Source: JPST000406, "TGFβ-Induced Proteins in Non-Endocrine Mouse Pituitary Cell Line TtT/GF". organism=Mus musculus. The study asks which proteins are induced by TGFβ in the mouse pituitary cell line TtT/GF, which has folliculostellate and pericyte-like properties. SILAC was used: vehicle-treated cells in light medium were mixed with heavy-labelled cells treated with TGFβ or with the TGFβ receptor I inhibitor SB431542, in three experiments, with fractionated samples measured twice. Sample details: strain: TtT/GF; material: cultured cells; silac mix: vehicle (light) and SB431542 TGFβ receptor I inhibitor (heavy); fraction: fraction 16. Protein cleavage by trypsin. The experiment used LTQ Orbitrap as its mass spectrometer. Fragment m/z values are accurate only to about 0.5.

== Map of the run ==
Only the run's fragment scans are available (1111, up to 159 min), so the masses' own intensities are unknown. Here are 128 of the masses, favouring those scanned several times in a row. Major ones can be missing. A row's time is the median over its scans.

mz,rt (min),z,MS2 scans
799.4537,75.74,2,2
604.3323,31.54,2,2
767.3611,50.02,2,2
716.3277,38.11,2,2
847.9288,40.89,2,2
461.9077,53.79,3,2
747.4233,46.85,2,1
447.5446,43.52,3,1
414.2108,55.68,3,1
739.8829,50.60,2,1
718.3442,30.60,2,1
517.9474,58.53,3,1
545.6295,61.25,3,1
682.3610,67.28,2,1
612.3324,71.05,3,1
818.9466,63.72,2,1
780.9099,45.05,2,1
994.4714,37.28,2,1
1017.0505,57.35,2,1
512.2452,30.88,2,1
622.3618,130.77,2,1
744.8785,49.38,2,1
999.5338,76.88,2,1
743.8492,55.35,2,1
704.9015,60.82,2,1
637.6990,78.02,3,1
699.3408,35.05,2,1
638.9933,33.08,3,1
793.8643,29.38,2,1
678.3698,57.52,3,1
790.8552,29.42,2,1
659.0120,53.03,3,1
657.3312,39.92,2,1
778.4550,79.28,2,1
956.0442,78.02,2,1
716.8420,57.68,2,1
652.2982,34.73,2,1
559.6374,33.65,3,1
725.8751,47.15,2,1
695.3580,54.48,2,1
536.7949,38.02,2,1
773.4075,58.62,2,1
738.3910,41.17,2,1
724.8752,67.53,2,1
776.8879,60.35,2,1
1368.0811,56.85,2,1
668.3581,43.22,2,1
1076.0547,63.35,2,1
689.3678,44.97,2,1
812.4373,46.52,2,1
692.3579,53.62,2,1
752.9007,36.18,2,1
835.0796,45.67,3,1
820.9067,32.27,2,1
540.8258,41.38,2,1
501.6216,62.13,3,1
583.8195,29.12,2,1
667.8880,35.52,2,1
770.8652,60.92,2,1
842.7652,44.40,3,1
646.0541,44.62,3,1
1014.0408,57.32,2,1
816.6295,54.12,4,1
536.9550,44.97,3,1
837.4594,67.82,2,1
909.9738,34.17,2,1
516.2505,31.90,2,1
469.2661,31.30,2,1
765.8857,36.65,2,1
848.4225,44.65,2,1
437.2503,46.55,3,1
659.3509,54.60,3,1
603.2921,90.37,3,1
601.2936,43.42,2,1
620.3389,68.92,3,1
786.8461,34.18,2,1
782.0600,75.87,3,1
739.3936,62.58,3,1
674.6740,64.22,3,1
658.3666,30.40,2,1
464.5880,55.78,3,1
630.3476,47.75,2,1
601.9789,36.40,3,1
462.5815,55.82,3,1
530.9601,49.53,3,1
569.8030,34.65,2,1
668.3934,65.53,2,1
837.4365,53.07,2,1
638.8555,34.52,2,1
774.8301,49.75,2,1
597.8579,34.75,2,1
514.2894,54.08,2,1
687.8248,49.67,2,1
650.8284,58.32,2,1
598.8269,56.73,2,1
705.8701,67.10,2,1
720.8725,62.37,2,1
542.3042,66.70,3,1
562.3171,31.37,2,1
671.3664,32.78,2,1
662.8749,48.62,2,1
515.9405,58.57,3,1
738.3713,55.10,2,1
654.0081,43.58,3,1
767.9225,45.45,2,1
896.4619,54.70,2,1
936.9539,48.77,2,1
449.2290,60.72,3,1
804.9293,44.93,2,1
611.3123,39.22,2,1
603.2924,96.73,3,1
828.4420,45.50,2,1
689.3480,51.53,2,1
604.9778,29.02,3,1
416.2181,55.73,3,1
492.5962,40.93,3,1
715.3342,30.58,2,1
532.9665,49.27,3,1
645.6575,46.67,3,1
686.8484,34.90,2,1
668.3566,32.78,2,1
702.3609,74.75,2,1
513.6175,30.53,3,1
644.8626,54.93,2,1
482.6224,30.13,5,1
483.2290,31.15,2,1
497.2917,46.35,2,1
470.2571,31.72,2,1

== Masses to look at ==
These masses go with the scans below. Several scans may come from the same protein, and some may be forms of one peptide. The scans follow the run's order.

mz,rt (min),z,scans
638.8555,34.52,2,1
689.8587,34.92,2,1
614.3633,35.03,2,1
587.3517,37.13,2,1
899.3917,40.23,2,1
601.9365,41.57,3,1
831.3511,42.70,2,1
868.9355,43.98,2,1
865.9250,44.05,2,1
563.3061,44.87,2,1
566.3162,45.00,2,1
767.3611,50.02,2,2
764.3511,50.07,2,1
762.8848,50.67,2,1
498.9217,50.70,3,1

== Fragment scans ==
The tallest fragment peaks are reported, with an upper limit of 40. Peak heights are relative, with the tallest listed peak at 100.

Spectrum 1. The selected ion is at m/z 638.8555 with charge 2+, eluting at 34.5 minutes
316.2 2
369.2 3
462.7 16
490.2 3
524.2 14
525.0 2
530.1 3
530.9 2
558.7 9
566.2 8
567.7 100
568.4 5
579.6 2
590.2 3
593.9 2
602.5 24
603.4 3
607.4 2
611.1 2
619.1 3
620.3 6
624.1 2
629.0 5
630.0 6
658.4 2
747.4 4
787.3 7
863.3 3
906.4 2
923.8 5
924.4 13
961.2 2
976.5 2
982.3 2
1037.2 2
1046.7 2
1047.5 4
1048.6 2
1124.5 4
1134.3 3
Possible peptides:
- AAPIHEQTLYK(+6): confident
Protein: Large ribosomal subunit protein mL37 (Mrpl37, Q921S7)
Labelled peaks:
462.7  y7^2
490.2  b5
530.1  y4
558.7  y9-H2O^2
567.7  y9^2
619.1  b6
747.4  b7
787.3  y6
906.4  y7-H2O
924.4  y7
961.2  b9
1124.5  b10
1134.3  y9

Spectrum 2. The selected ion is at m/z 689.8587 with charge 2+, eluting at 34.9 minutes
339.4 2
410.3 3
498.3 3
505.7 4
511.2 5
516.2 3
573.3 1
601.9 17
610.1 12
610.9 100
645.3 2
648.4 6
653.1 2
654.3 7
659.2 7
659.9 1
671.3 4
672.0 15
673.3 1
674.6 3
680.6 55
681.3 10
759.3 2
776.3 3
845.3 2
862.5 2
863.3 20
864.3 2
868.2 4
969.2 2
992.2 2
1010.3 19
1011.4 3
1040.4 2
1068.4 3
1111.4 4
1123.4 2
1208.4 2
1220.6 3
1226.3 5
Possible peptides:
- ASPLFSQHTAADK(+6): confident
Protein: Pre-rRNA-processing protein TSR1 homolog (Tsr1, Q5SWD9)
Labelled peaks:
410.3  y4
498.3  b5-H2O
505.7  y9^2
511.2  y5
516.2  b5
601.9  y11-H2O^2
610.9  y11^2
648.4  y6
654.3  y12^2
680.6  precursor-H2O^2
776.3  y7
845.3  y8-H2O
863.3  y8
864.3  y8 13C
868.2  b8
1010.3  y9
1011.4  y9 13C
1040.4  b10
1111.4  b11
1123.4  y10
1208.4  b12-H2O
1220.6  y11
1226.3  b12

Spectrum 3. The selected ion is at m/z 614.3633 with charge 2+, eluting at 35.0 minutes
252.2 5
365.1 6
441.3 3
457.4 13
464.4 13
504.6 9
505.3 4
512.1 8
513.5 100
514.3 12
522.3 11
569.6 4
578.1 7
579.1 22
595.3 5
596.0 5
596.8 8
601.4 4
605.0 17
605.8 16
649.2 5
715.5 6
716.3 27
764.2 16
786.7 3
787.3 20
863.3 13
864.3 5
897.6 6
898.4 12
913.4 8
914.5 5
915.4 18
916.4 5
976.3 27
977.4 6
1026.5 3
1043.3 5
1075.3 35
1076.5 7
Possible peptides:
- ALQQAHDVLVK(+6): confident
Protein: DENN domain-containing protein 4C (Dennd4c, A6H8H2)
Labelled peaks:
252.2  y2
365.1  y3
441.3  b4
464.4  y4
512.1  b5
513.5  y9-H2O^2
522.3  y9^2
579.1  y10^2 or y5
605.0  precursor-H2O^2
649.2  b6
716.3  y6
764.2  b7
787.3  y7
863.3  b8
864.3  b8 13C
898.4  y8-NH3
915.4  y8
916.4  y8 13C
976.3  b9
977.4  b9 13C
1026.5  y9-NH3
1075.3  b10
1076.5  b10 13C

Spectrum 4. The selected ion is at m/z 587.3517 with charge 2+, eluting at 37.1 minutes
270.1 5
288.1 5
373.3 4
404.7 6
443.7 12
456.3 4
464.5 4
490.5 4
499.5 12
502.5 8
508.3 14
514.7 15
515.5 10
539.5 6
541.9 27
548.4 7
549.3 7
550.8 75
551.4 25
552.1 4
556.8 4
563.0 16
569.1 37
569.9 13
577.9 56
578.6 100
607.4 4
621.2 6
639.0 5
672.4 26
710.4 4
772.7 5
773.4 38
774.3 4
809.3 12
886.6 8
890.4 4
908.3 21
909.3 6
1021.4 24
Possible peptides:
- GTEITHAVVIK(+6): confident
Protein: Eukaryotic translation initiation factor 3 subunit C (Eif3c, Q8R1B4)
Labelled peaks:
270.1  b3-H2O
288.1  b3
443.7  y8^2
508.3  y9^2
578.6  precursor-H2O^2
621.2  b6-H2O
672.4  y6
710.4  b7
773.4  y7
774.3  y7 13C
809.3  b8
886.6  y8
890.4  b9-H2O
908.3  b9
909.3  b9 13C
1021.4  b10

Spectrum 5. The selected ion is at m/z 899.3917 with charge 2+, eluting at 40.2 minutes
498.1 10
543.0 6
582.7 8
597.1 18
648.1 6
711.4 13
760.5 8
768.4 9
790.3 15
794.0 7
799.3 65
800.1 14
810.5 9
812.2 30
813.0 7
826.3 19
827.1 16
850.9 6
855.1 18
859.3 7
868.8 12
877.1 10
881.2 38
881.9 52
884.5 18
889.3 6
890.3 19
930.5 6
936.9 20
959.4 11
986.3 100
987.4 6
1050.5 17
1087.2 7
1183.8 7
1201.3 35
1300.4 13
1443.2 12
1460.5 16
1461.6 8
Possible peptides:
- AEHC(cam)VNTPGSFQC(cam)YK: confident
Protein: Fibulin-2 (Fbln2, P37889)
Labelled peaks:
498.1  b4
597.1  b5
711.4  b6
790.3  y13-H2O^2
794.0  b7-H2O
799.3  y13^2
812.2  b7
813.0  b7 13C
826.3  b14^2
889.3  y7
890.3  precursor-H2O^2
986.3  y8
987.4  y8 13C
1087.2  y9
1201.3  y10
1300.4  y11
1460.5  y12
1461.6  y12 13C

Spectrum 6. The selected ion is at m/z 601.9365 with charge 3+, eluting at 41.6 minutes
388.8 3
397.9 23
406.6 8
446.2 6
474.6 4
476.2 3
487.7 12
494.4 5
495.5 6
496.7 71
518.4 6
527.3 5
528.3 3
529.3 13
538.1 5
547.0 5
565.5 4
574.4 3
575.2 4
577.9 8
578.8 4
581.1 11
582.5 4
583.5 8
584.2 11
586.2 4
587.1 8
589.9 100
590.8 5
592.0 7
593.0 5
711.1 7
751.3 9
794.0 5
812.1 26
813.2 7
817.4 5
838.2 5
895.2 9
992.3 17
Compared with scan 5, the neutral mass is about 6.02 Da heavier. Recurring here: that scan's b6 and b7. Shifted by that mass: scan 5's y7 to 895.2, y8 to 992.3.
Possible peptides:
- AEHC(cam)VNTPGSFQC(cam)YK(+6): fairly confident
Protein: Fibulin-2 (Fbln2, P37889)
Labelled peaks:
397.9  b7-H2O^2 or b7-NH3^2
406.6  b7^2
476.2  y3
487.7  y8-H2O^2
496.7  y8^2
527.3  b10^2
586.2  y4-H2O
587.1  y4-NH3
711.1  b6
751.3  y5
812.1  b7
813.2  b7 13C
838.2  y6
895.2  y7
992.3  y8

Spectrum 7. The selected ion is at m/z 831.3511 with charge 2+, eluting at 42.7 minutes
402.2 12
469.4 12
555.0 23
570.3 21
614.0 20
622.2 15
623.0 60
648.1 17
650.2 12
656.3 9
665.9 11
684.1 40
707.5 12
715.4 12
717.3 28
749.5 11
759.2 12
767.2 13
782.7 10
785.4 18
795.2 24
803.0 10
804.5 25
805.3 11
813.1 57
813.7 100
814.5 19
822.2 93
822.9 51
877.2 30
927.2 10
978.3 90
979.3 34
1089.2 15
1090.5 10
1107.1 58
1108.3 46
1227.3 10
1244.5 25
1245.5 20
Possible peptides:
- GSSWHETC(cam)FTC(cam)QR(+6): confident
Protein: Four and a half LIM domains protein 2 (Fhl2, O70433)
Labelled peaks:
555.0  b5
570.3  y4
623.0  y9^2
684.1  b6
717.3  y5
759.2  y11^2
767.2  b7-H2O
785.4  b7
803.0  y12^2
822.2  precursor-H2O^2
877.2  y6
927.2  b8-H2O
978.3  y7
979.3  y7 13C
1107.1  y8
1227.3  y9-NH3
1244.5  y9
1245.5  y9 13C

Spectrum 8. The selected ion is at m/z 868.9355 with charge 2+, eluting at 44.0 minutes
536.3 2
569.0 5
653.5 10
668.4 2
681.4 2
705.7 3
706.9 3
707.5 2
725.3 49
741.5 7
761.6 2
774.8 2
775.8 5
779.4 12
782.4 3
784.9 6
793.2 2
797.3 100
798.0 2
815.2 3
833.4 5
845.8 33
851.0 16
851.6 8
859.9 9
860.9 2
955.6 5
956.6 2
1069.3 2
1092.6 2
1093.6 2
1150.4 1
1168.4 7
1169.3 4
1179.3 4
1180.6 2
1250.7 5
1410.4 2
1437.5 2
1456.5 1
Possible peptides:
- APSAC(cam)ASHSSLVSSIEK(+6): confident
Protein: Pleckstrin homology-like domain family B member 1 (Phldb1, Q6PDH0)
Labelled peaks:
668.4  y6
741.5  y14^2
782.4  b8
784.9  y15^2
833.4  y16^2
859.9  precursor-H2O^2
955.6  y9
956.6  y9 13C
1069.3  b11
1092.6  y10
1093.6  y10 13C
1168.4  b12
1169.3  b12 13C
1250.7  y12

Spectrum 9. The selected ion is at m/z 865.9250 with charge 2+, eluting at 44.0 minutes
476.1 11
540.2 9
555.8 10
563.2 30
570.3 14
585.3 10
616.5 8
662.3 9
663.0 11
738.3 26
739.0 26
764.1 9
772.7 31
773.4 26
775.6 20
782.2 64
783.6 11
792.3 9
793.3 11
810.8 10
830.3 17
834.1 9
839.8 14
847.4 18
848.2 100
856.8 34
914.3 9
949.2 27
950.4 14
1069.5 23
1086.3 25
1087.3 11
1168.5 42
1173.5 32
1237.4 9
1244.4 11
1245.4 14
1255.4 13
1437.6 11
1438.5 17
Compared with scan 8, the neutral mass is about 6.02 Da lighter. The peaks in common include scan 8's b8 and b12. Shifted by that mass, divided by the ion's charge: scan 8's y6 to 662.3, y9 to 949.2, y10 to 1086.3, y12 to 1244.4, y14^2 to 738.3.
Possible peptides:
- APSAC(cam)ASHSSLVSSIEK: confident
Protein: Pleckstrin homology-like domain family B member 1 (Phldb1, Q6PDH0)
Labelled peaks:
476.1  y4
540.2  b6-H2O
563.2  y5
662.3  y6
738.3  y14^2
764.1  b8-H2O
772.7  y15-H2O^2
782.2  b8
830.3  y16^2
856.8  precursor-H2O^2
949.2  y9
950.4  y9 13C
1069.5  b11 or y10-NH3
1086.3  y10
1087.3  y10 13C
1168.5  b12
1173.5  y11
1237.4  b13-H2O
1244.4  y12
1255.4  b13
1437.6  b15-H2O

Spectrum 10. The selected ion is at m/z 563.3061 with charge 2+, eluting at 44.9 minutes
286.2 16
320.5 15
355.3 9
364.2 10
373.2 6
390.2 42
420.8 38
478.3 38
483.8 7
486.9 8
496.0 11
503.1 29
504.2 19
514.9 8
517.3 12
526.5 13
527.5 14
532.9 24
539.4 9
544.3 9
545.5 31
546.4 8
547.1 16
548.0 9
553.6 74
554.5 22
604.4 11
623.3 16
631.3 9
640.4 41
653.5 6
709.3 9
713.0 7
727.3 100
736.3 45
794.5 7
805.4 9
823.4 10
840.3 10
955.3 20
Possible peptides:
- GLDISHISQR: confident
Protein: Nuclear pore complex protein Nup93 (Nup93, Q8BJ71)
Labelled peaks:
286.2  b3
364.2  y6^2
373.2  y3-NH3
390.2  y3
420.8  y7^2
478.3  y8^2
503.1  y4
623.3  b6
640.4  y5
709.3  y6-H2O
727.3  y6
736.3  b7
805.4  b8-H2O
823.4  b8
840.3  y7
955.3  y8

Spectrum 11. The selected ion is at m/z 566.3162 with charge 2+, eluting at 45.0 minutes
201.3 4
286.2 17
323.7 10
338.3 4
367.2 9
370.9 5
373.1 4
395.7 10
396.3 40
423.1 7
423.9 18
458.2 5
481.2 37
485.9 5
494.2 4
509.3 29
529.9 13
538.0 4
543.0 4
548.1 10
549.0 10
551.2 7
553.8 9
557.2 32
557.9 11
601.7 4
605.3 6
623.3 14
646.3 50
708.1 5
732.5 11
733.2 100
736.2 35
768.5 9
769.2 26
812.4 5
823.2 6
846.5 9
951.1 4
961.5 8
Compared with scan 10, the neutral mass is about 6.02 Da heavier. The peaks in common include that scan's b3, b6, b7 and b8. Shifted by that mass, divided by the ion's charge: that scan's y3 to 396.3, y4 to 509.3, y5 to 646.3, y6 to 733.2, y6^2 to 367.2.
Possible peptides:
- GLDISHISQR(+6): confident
Protein: Nuclear pore complex protein Nup93 (Nup93, Q8BJ71)
Labelled peaks:
286.2  b3
323.7  y5^2
367.2  y6^2
396.3  y3
423.9  y7^2
458.2  a5
481.2  y8^2
509.3  y4
538.0  y9^2
557.2  precursor-H2O^2
605.3  b6-H2O
623.3  b6
646.3  y5
733.2  y6
736.2  b7
823.2  b8
846.5  y7
961.5  y8

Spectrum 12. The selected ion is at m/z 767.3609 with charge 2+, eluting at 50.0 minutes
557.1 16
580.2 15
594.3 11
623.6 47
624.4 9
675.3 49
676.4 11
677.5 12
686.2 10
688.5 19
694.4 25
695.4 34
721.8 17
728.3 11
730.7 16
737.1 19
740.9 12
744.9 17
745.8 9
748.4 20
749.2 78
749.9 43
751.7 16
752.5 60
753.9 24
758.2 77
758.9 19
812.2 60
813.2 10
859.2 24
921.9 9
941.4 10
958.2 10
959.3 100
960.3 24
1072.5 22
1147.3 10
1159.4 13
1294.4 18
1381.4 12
Possible peptides:
- GTESSIFHC(cam)QFSK(+6): confident
Protein: Scavenger receptor class A member 5 (Scara5, Q8K299)
Labelled peaks:
557.1  b6-H2O
580.2  y9^2
623.6  y10^2
675.3  y5
676.4  y5 13C
688.5  y11^2
758.2  precursor-H2O^2
812.2  y6
813.2  y6 13C
859.2  b8
959.3  y7
960.3  y7 13C
1072.5  y8
1147.3  b10
1159.4  y9
1294.4  b11
1381.4  b12

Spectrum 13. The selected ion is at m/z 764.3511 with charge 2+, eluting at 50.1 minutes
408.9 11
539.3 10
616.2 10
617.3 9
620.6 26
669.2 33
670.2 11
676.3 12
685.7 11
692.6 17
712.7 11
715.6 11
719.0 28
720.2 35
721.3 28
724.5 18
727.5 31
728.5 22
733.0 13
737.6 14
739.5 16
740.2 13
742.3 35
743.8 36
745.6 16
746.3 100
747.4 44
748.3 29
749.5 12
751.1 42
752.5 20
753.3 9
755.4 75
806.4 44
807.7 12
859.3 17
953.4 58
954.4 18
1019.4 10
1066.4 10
Relative to scan 12, the neutral mass is about 6.02 Da lighter. The peaks in common include that scan's b8. Shifted by that mass: that scan's y5 to 669.2, y6 to 806.4, y7 to 953.4, y8 to 1066.4.
Possible peptides:
- GTESSIFHC(cam)QFSK: confident
Protein: Scavenger receptor class A member 5 (Scara5, Q8K299)
Labelled peaks:
669.2  y5
670.2  y5 13C
755.4  precursor-H2O^2
806.4  y6
859.3  b8
953.4  y7
954.4  y7 13C
1019.4  b9
1066.4  y8

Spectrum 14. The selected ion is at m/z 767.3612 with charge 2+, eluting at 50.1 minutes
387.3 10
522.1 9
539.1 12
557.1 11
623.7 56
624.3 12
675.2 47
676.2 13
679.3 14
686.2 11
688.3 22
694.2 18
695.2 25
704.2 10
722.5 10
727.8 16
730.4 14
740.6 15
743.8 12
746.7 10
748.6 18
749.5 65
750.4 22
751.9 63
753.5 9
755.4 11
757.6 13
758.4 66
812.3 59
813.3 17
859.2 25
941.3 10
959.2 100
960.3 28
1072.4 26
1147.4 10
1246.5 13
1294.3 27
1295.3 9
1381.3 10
Same precursor as scan 12 and at about the same time. Recurring here: that scan's b10, b11, y5, y6, y7, y8, y10^2 and y11^2.
Possible peptides:
- GTESSIFHC(cam)QFSK(+6): confident
Protein: Scavenger receptor class A member 5 (Scara5, Q8K299)
Labelled peaks:
557.1  b6-H2O
623.7  y10^2
675.2  y5
676.2  y5 13C
688.3  y11^2
694.2  a7
704.2  b7-H2O
758.4  precursor-H2O^2
812.3  y6
813.3  y6 13C
859.2  b8
941.3  y7-H2O
959.2  y7
960.3  y7 13C
1072.4  y8
1147.4  b10
1246.5  y10
1294.3  b11
1295.3  b11 13C

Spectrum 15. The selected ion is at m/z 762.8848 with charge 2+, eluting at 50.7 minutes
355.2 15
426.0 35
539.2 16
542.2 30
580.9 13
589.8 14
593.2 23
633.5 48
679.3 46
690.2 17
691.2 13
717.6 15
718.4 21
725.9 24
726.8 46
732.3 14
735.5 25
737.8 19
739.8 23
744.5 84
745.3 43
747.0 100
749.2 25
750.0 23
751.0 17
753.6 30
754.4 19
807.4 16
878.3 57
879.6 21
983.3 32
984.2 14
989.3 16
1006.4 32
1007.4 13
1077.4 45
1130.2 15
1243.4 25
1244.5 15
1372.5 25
Possible peptides:
- AGMSTAQAQHFLEK(+6): confident
Protein: Glutathione S-transferase kappa 1 (Gstk1, Q9DCM2)
Labelled peaks:
539.2  y9^2
542.2  y4
580.9  y10-H2O^2
589.8  y10^2
633.5  y11^2
679.3  y5
718.4  y13-H2O^2 or b8
753.6  precursor-H2O^2
807.4  y6
878.3  y7
983.3  b10
984.2  b10 13C
1006.4  y8
1007.4  y8 13C
1077.4  y9
1243.4  b12
1244.5  b12 13C
1372.5  b13

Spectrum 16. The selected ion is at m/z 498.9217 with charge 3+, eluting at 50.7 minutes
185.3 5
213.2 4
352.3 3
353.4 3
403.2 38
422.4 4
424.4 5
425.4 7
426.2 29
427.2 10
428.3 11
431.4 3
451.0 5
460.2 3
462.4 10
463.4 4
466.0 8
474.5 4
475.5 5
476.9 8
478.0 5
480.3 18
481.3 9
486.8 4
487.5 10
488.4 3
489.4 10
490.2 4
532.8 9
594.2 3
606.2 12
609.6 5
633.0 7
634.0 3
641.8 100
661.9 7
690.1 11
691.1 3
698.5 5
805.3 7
Possible peptides:
- VLAM(ox)SGDPNYLHR(+6): confident
Protein: Serine/threonine-protein phosphatase 2A 65 kDa regulatory subunit A alpha isoform (Ppp2r1a, Q76MZ3)
Labelled peaks:
213.2  b2
403.2  y6^2
428.3  y11^3
480.3  y8-H2O^2
489.4  y8^2
532.8  y9^2 or b10^2
594.2  y4
606.2  y10^2
641.8  y11^2
690.1  b7 or y12-NH3^2
698.5  y12^2
805.3  y6

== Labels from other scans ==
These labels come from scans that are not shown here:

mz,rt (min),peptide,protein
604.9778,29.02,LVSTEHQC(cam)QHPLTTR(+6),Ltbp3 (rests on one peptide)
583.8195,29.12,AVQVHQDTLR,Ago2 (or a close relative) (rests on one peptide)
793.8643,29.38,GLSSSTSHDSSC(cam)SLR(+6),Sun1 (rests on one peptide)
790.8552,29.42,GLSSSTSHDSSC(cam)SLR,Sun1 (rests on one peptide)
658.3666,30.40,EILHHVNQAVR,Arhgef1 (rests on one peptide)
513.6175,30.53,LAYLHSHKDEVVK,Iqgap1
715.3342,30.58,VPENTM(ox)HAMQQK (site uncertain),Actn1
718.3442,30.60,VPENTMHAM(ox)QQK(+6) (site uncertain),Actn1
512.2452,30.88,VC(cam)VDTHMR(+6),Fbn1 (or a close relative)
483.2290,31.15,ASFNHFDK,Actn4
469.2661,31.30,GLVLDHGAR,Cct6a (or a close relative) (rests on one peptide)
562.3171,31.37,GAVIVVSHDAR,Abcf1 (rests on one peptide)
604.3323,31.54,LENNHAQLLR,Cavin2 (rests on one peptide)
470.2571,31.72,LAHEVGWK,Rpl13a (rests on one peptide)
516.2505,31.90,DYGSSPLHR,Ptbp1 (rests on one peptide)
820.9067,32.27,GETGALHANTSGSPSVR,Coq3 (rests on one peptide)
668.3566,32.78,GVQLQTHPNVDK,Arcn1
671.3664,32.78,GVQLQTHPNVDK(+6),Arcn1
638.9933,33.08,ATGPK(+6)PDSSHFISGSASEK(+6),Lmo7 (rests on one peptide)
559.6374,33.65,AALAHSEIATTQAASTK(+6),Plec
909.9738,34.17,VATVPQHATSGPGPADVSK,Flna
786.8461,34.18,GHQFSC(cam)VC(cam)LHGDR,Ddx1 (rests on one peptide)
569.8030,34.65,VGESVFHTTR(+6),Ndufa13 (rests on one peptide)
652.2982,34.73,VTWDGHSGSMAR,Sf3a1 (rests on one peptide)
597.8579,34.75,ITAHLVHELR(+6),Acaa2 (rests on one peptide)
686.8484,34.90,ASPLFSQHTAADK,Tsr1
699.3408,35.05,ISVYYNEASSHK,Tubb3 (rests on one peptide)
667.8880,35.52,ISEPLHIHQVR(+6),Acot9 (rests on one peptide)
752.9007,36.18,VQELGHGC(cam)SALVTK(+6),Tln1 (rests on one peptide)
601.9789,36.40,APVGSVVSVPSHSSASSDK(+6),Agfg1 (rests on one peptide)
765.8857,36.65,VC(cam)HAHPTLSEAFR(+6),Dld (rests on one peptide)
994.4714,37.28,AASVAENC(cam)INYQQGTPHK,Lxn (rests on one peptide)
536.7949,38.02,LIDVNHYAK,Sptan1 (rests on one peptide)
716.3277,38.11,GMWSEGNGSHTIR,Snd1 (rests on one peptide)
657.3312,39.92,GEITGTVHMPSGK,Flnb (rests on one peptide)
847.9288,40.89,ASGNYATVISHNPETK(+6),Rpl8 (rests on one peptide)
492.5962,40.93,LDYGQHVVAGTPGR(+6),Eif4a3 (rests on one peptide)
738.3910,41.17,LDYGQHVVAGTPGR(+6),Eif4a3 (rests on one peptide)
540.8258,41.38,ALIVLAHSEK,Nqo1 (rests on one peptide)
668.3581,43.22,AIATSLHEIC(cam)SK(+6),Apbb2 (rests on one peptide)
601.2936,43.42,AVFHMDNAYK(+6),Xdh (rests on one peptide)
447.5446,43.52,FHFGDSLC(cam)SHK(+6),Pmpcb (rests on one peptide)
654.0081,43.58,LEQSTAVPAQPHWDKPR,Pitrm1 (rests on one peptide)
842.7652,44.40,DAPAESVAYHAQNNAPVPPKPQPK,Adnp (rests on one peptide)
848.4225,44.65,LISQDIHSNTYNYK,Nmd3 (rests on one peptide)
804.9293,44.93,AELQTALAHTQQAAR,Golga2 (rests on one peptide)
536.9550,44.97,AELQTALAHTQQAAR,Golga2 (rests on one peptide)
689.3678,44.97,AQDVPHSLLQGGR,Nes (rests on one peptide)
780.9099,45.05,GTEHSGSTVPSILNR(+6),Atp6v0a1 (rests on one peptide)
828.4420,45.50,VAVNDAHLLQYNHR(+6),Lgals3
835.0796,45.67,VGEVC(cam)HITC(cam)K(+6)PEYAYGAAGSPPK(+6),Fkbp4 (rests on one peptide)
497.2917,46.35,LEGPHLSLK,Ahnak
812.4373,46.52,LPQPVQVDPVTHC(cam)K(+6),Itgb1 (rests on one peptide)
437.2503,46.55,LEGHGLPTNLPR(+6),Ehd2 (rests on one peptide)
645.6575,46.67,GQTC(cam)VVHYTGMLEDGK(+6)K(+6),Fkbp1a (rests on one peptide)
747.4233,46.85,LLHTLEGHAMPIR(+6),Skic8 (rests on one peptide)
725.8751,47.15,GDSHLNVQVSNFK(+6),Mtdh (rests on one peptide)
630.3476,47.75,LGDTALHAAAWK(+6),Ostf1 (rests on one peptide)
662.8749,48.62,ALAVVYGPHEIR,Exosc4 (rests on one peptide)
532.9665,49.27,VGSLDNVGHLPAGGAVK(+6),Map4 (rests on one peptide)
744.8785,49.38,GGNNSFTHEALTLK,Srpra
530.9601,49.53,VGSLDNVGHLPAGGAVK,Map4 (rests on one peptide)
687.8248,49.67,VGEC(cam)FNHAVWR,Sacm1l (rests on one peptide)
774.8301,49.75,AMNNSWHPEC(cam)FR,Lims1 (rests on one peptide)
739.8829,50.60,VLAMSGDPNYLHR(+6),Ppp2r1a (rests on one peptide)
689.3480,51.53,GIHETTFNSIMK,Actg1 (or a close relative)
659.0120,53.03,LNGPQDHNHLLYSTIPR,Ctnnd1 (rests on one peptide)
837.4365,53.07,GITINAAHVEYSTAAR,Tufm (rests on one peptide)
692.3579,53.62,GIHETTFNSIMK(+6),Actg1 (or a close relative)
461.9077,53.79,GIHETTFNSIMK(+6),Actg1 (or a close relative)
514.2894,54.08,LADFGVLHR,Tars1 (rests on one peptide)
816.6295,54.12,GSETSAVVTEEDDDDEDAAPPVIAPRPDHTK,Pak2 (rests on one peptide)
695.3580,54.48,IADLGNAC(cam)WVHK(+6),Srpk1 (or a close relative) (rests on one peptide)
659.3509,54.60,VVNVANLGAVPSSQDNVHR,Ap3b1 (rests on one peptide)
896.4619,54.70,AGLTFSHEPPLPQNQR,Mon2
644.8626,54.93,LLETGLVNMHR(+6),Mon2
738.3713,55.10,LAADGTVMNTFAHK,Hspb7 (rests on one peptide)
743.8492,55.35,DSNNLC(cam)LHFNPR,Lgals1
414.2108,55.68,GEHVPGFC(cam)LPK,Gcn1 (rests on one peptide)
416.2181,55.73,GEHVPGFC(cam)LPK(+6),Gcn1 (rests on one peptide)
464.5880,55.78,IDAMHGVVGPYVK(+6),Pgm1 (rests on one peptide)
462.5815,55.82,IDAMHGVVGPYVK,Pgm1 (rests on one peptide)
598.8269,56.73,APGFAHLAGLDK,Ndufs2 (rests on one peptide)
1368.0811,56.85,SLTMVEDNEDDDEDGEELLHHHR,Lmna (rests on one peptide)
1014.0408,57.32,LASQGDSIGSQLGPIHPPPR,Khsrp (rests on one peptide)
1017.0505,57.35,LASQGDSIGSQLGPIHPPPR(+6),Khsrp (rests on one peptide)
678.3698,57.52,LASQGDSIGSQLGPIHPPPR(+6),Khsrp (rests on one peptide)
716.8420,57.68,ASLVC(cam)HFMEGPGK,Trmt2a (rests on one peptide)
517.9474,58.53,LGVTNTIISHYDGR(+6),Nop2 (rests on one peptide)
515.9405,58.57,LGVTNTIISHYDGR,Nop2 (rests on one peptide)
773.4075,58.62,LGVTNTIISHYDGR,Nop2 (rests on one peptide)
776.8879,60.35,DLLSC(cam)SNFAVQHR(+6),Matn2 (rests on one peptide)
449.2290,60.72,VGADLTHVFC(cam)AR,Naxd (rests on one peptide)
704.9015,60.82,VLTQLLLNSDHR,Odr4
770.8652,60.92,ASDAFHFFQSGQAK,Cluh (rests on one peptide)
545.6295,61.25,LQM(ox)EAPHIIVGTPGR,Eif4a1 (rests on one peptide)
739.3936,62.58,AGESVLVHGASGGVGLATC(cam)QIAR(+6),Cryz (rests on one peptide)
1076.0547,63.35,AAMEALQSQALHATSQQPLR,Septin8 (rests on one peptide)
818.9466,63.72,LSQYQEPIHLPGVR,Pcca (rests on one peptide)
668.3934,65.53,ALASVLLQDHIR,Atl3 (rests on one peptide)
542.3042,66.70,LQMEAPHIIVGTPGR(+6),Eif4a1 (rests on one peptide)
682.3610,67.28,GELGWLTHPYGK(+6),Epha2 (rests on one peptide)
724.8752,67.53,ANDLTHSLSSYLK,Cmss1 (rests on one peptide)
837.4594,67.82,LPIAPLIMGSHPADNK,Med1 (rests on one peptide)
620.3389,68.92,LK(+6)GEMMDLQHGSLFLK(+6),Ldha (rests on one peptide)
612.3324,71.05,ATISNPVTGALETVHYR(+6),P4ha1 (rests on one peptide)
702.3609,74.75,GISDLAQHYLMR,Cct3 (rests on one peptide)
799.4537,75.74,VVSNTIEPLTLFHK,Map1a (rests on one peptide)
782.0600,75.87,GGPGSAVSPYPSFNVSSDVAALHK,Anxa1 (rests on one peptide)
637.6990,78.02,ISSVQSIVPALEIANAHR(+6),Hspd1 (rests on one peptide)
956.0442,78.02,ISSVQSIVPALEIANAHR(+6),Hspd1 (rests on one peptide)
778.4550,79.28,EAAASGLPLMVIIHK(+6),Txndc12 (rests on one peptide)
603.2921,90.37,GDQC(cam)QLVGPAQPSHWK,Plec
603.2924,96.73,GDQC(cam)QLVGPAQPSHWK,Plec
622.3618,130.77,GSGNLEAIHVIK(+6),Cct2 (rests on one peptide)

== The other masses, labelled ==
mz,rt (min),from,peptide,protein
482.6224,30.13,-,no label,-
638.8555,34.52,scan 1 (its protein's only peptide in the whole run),AAPIHEQTLYK(+6),Mrpl37 (rests on one peptide)
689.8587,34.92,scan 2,ASPLFSQHTAADK(+6),Tsr1
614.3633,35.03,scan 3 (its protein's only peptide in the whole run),ALQQAHDVLVK(+6),Dennd4c (rests on one peptide)
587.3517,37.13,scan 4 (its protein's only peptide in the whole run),GTEITHAVVIK(+6),Eif3c (rests on one peptide)
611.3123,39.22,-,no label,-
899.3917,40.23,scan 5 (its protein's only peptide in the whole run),AEHC(cam)VNTPGSFQC(cam)YK,Fbln2 (rests on one peptide)
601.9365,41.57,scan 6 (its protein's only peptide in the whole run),AEHC(cam)VNTPGSFQC(cam)YK(+6),Fbln2 (rests on one peptide)
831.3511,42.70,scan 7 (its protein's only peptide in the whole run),GSSWHETC(cam)FTC(cam)QR(+6),Fhl2 (rests on one peptide)
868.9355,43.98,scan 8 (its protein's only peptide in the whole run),APSAC(cam)ASHSSLVSSIEK(+6),Phldb1 (rests on one peptide)
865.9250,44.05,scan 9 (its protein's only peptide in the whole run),APSAC(cam)ASHSSLVSSIEK,Phldb1 (rests on one peptide)
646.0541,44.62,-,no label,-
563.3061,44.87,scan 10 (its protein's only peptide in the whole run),GLDISHISQR,Nup93 (rests on one peptide)
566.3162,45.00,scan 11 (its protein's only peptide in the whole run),GLDISHISQR(+6),Nup93 (rests on one peptide)
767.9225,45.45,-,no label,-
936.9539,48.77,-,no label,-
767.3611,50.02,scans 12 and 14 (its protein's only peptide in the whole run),GTESSIFHC(cam)QFSK(+6),Scara5 (rests on one peptide)
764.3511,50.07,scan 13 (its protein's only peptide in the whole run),GTESSIFHC(cam)QFSK,Scara5 (rests on one peptide)
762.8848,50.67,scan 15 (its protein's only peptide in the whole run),AGMSTAQAQHFLEK(+6),Gstk1 (rests on one peptide)
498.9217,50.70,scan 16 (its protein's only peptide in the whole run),VLAM(ox)SGDPNYLHR(+6),Ppp2r1a (rests on one peptide)
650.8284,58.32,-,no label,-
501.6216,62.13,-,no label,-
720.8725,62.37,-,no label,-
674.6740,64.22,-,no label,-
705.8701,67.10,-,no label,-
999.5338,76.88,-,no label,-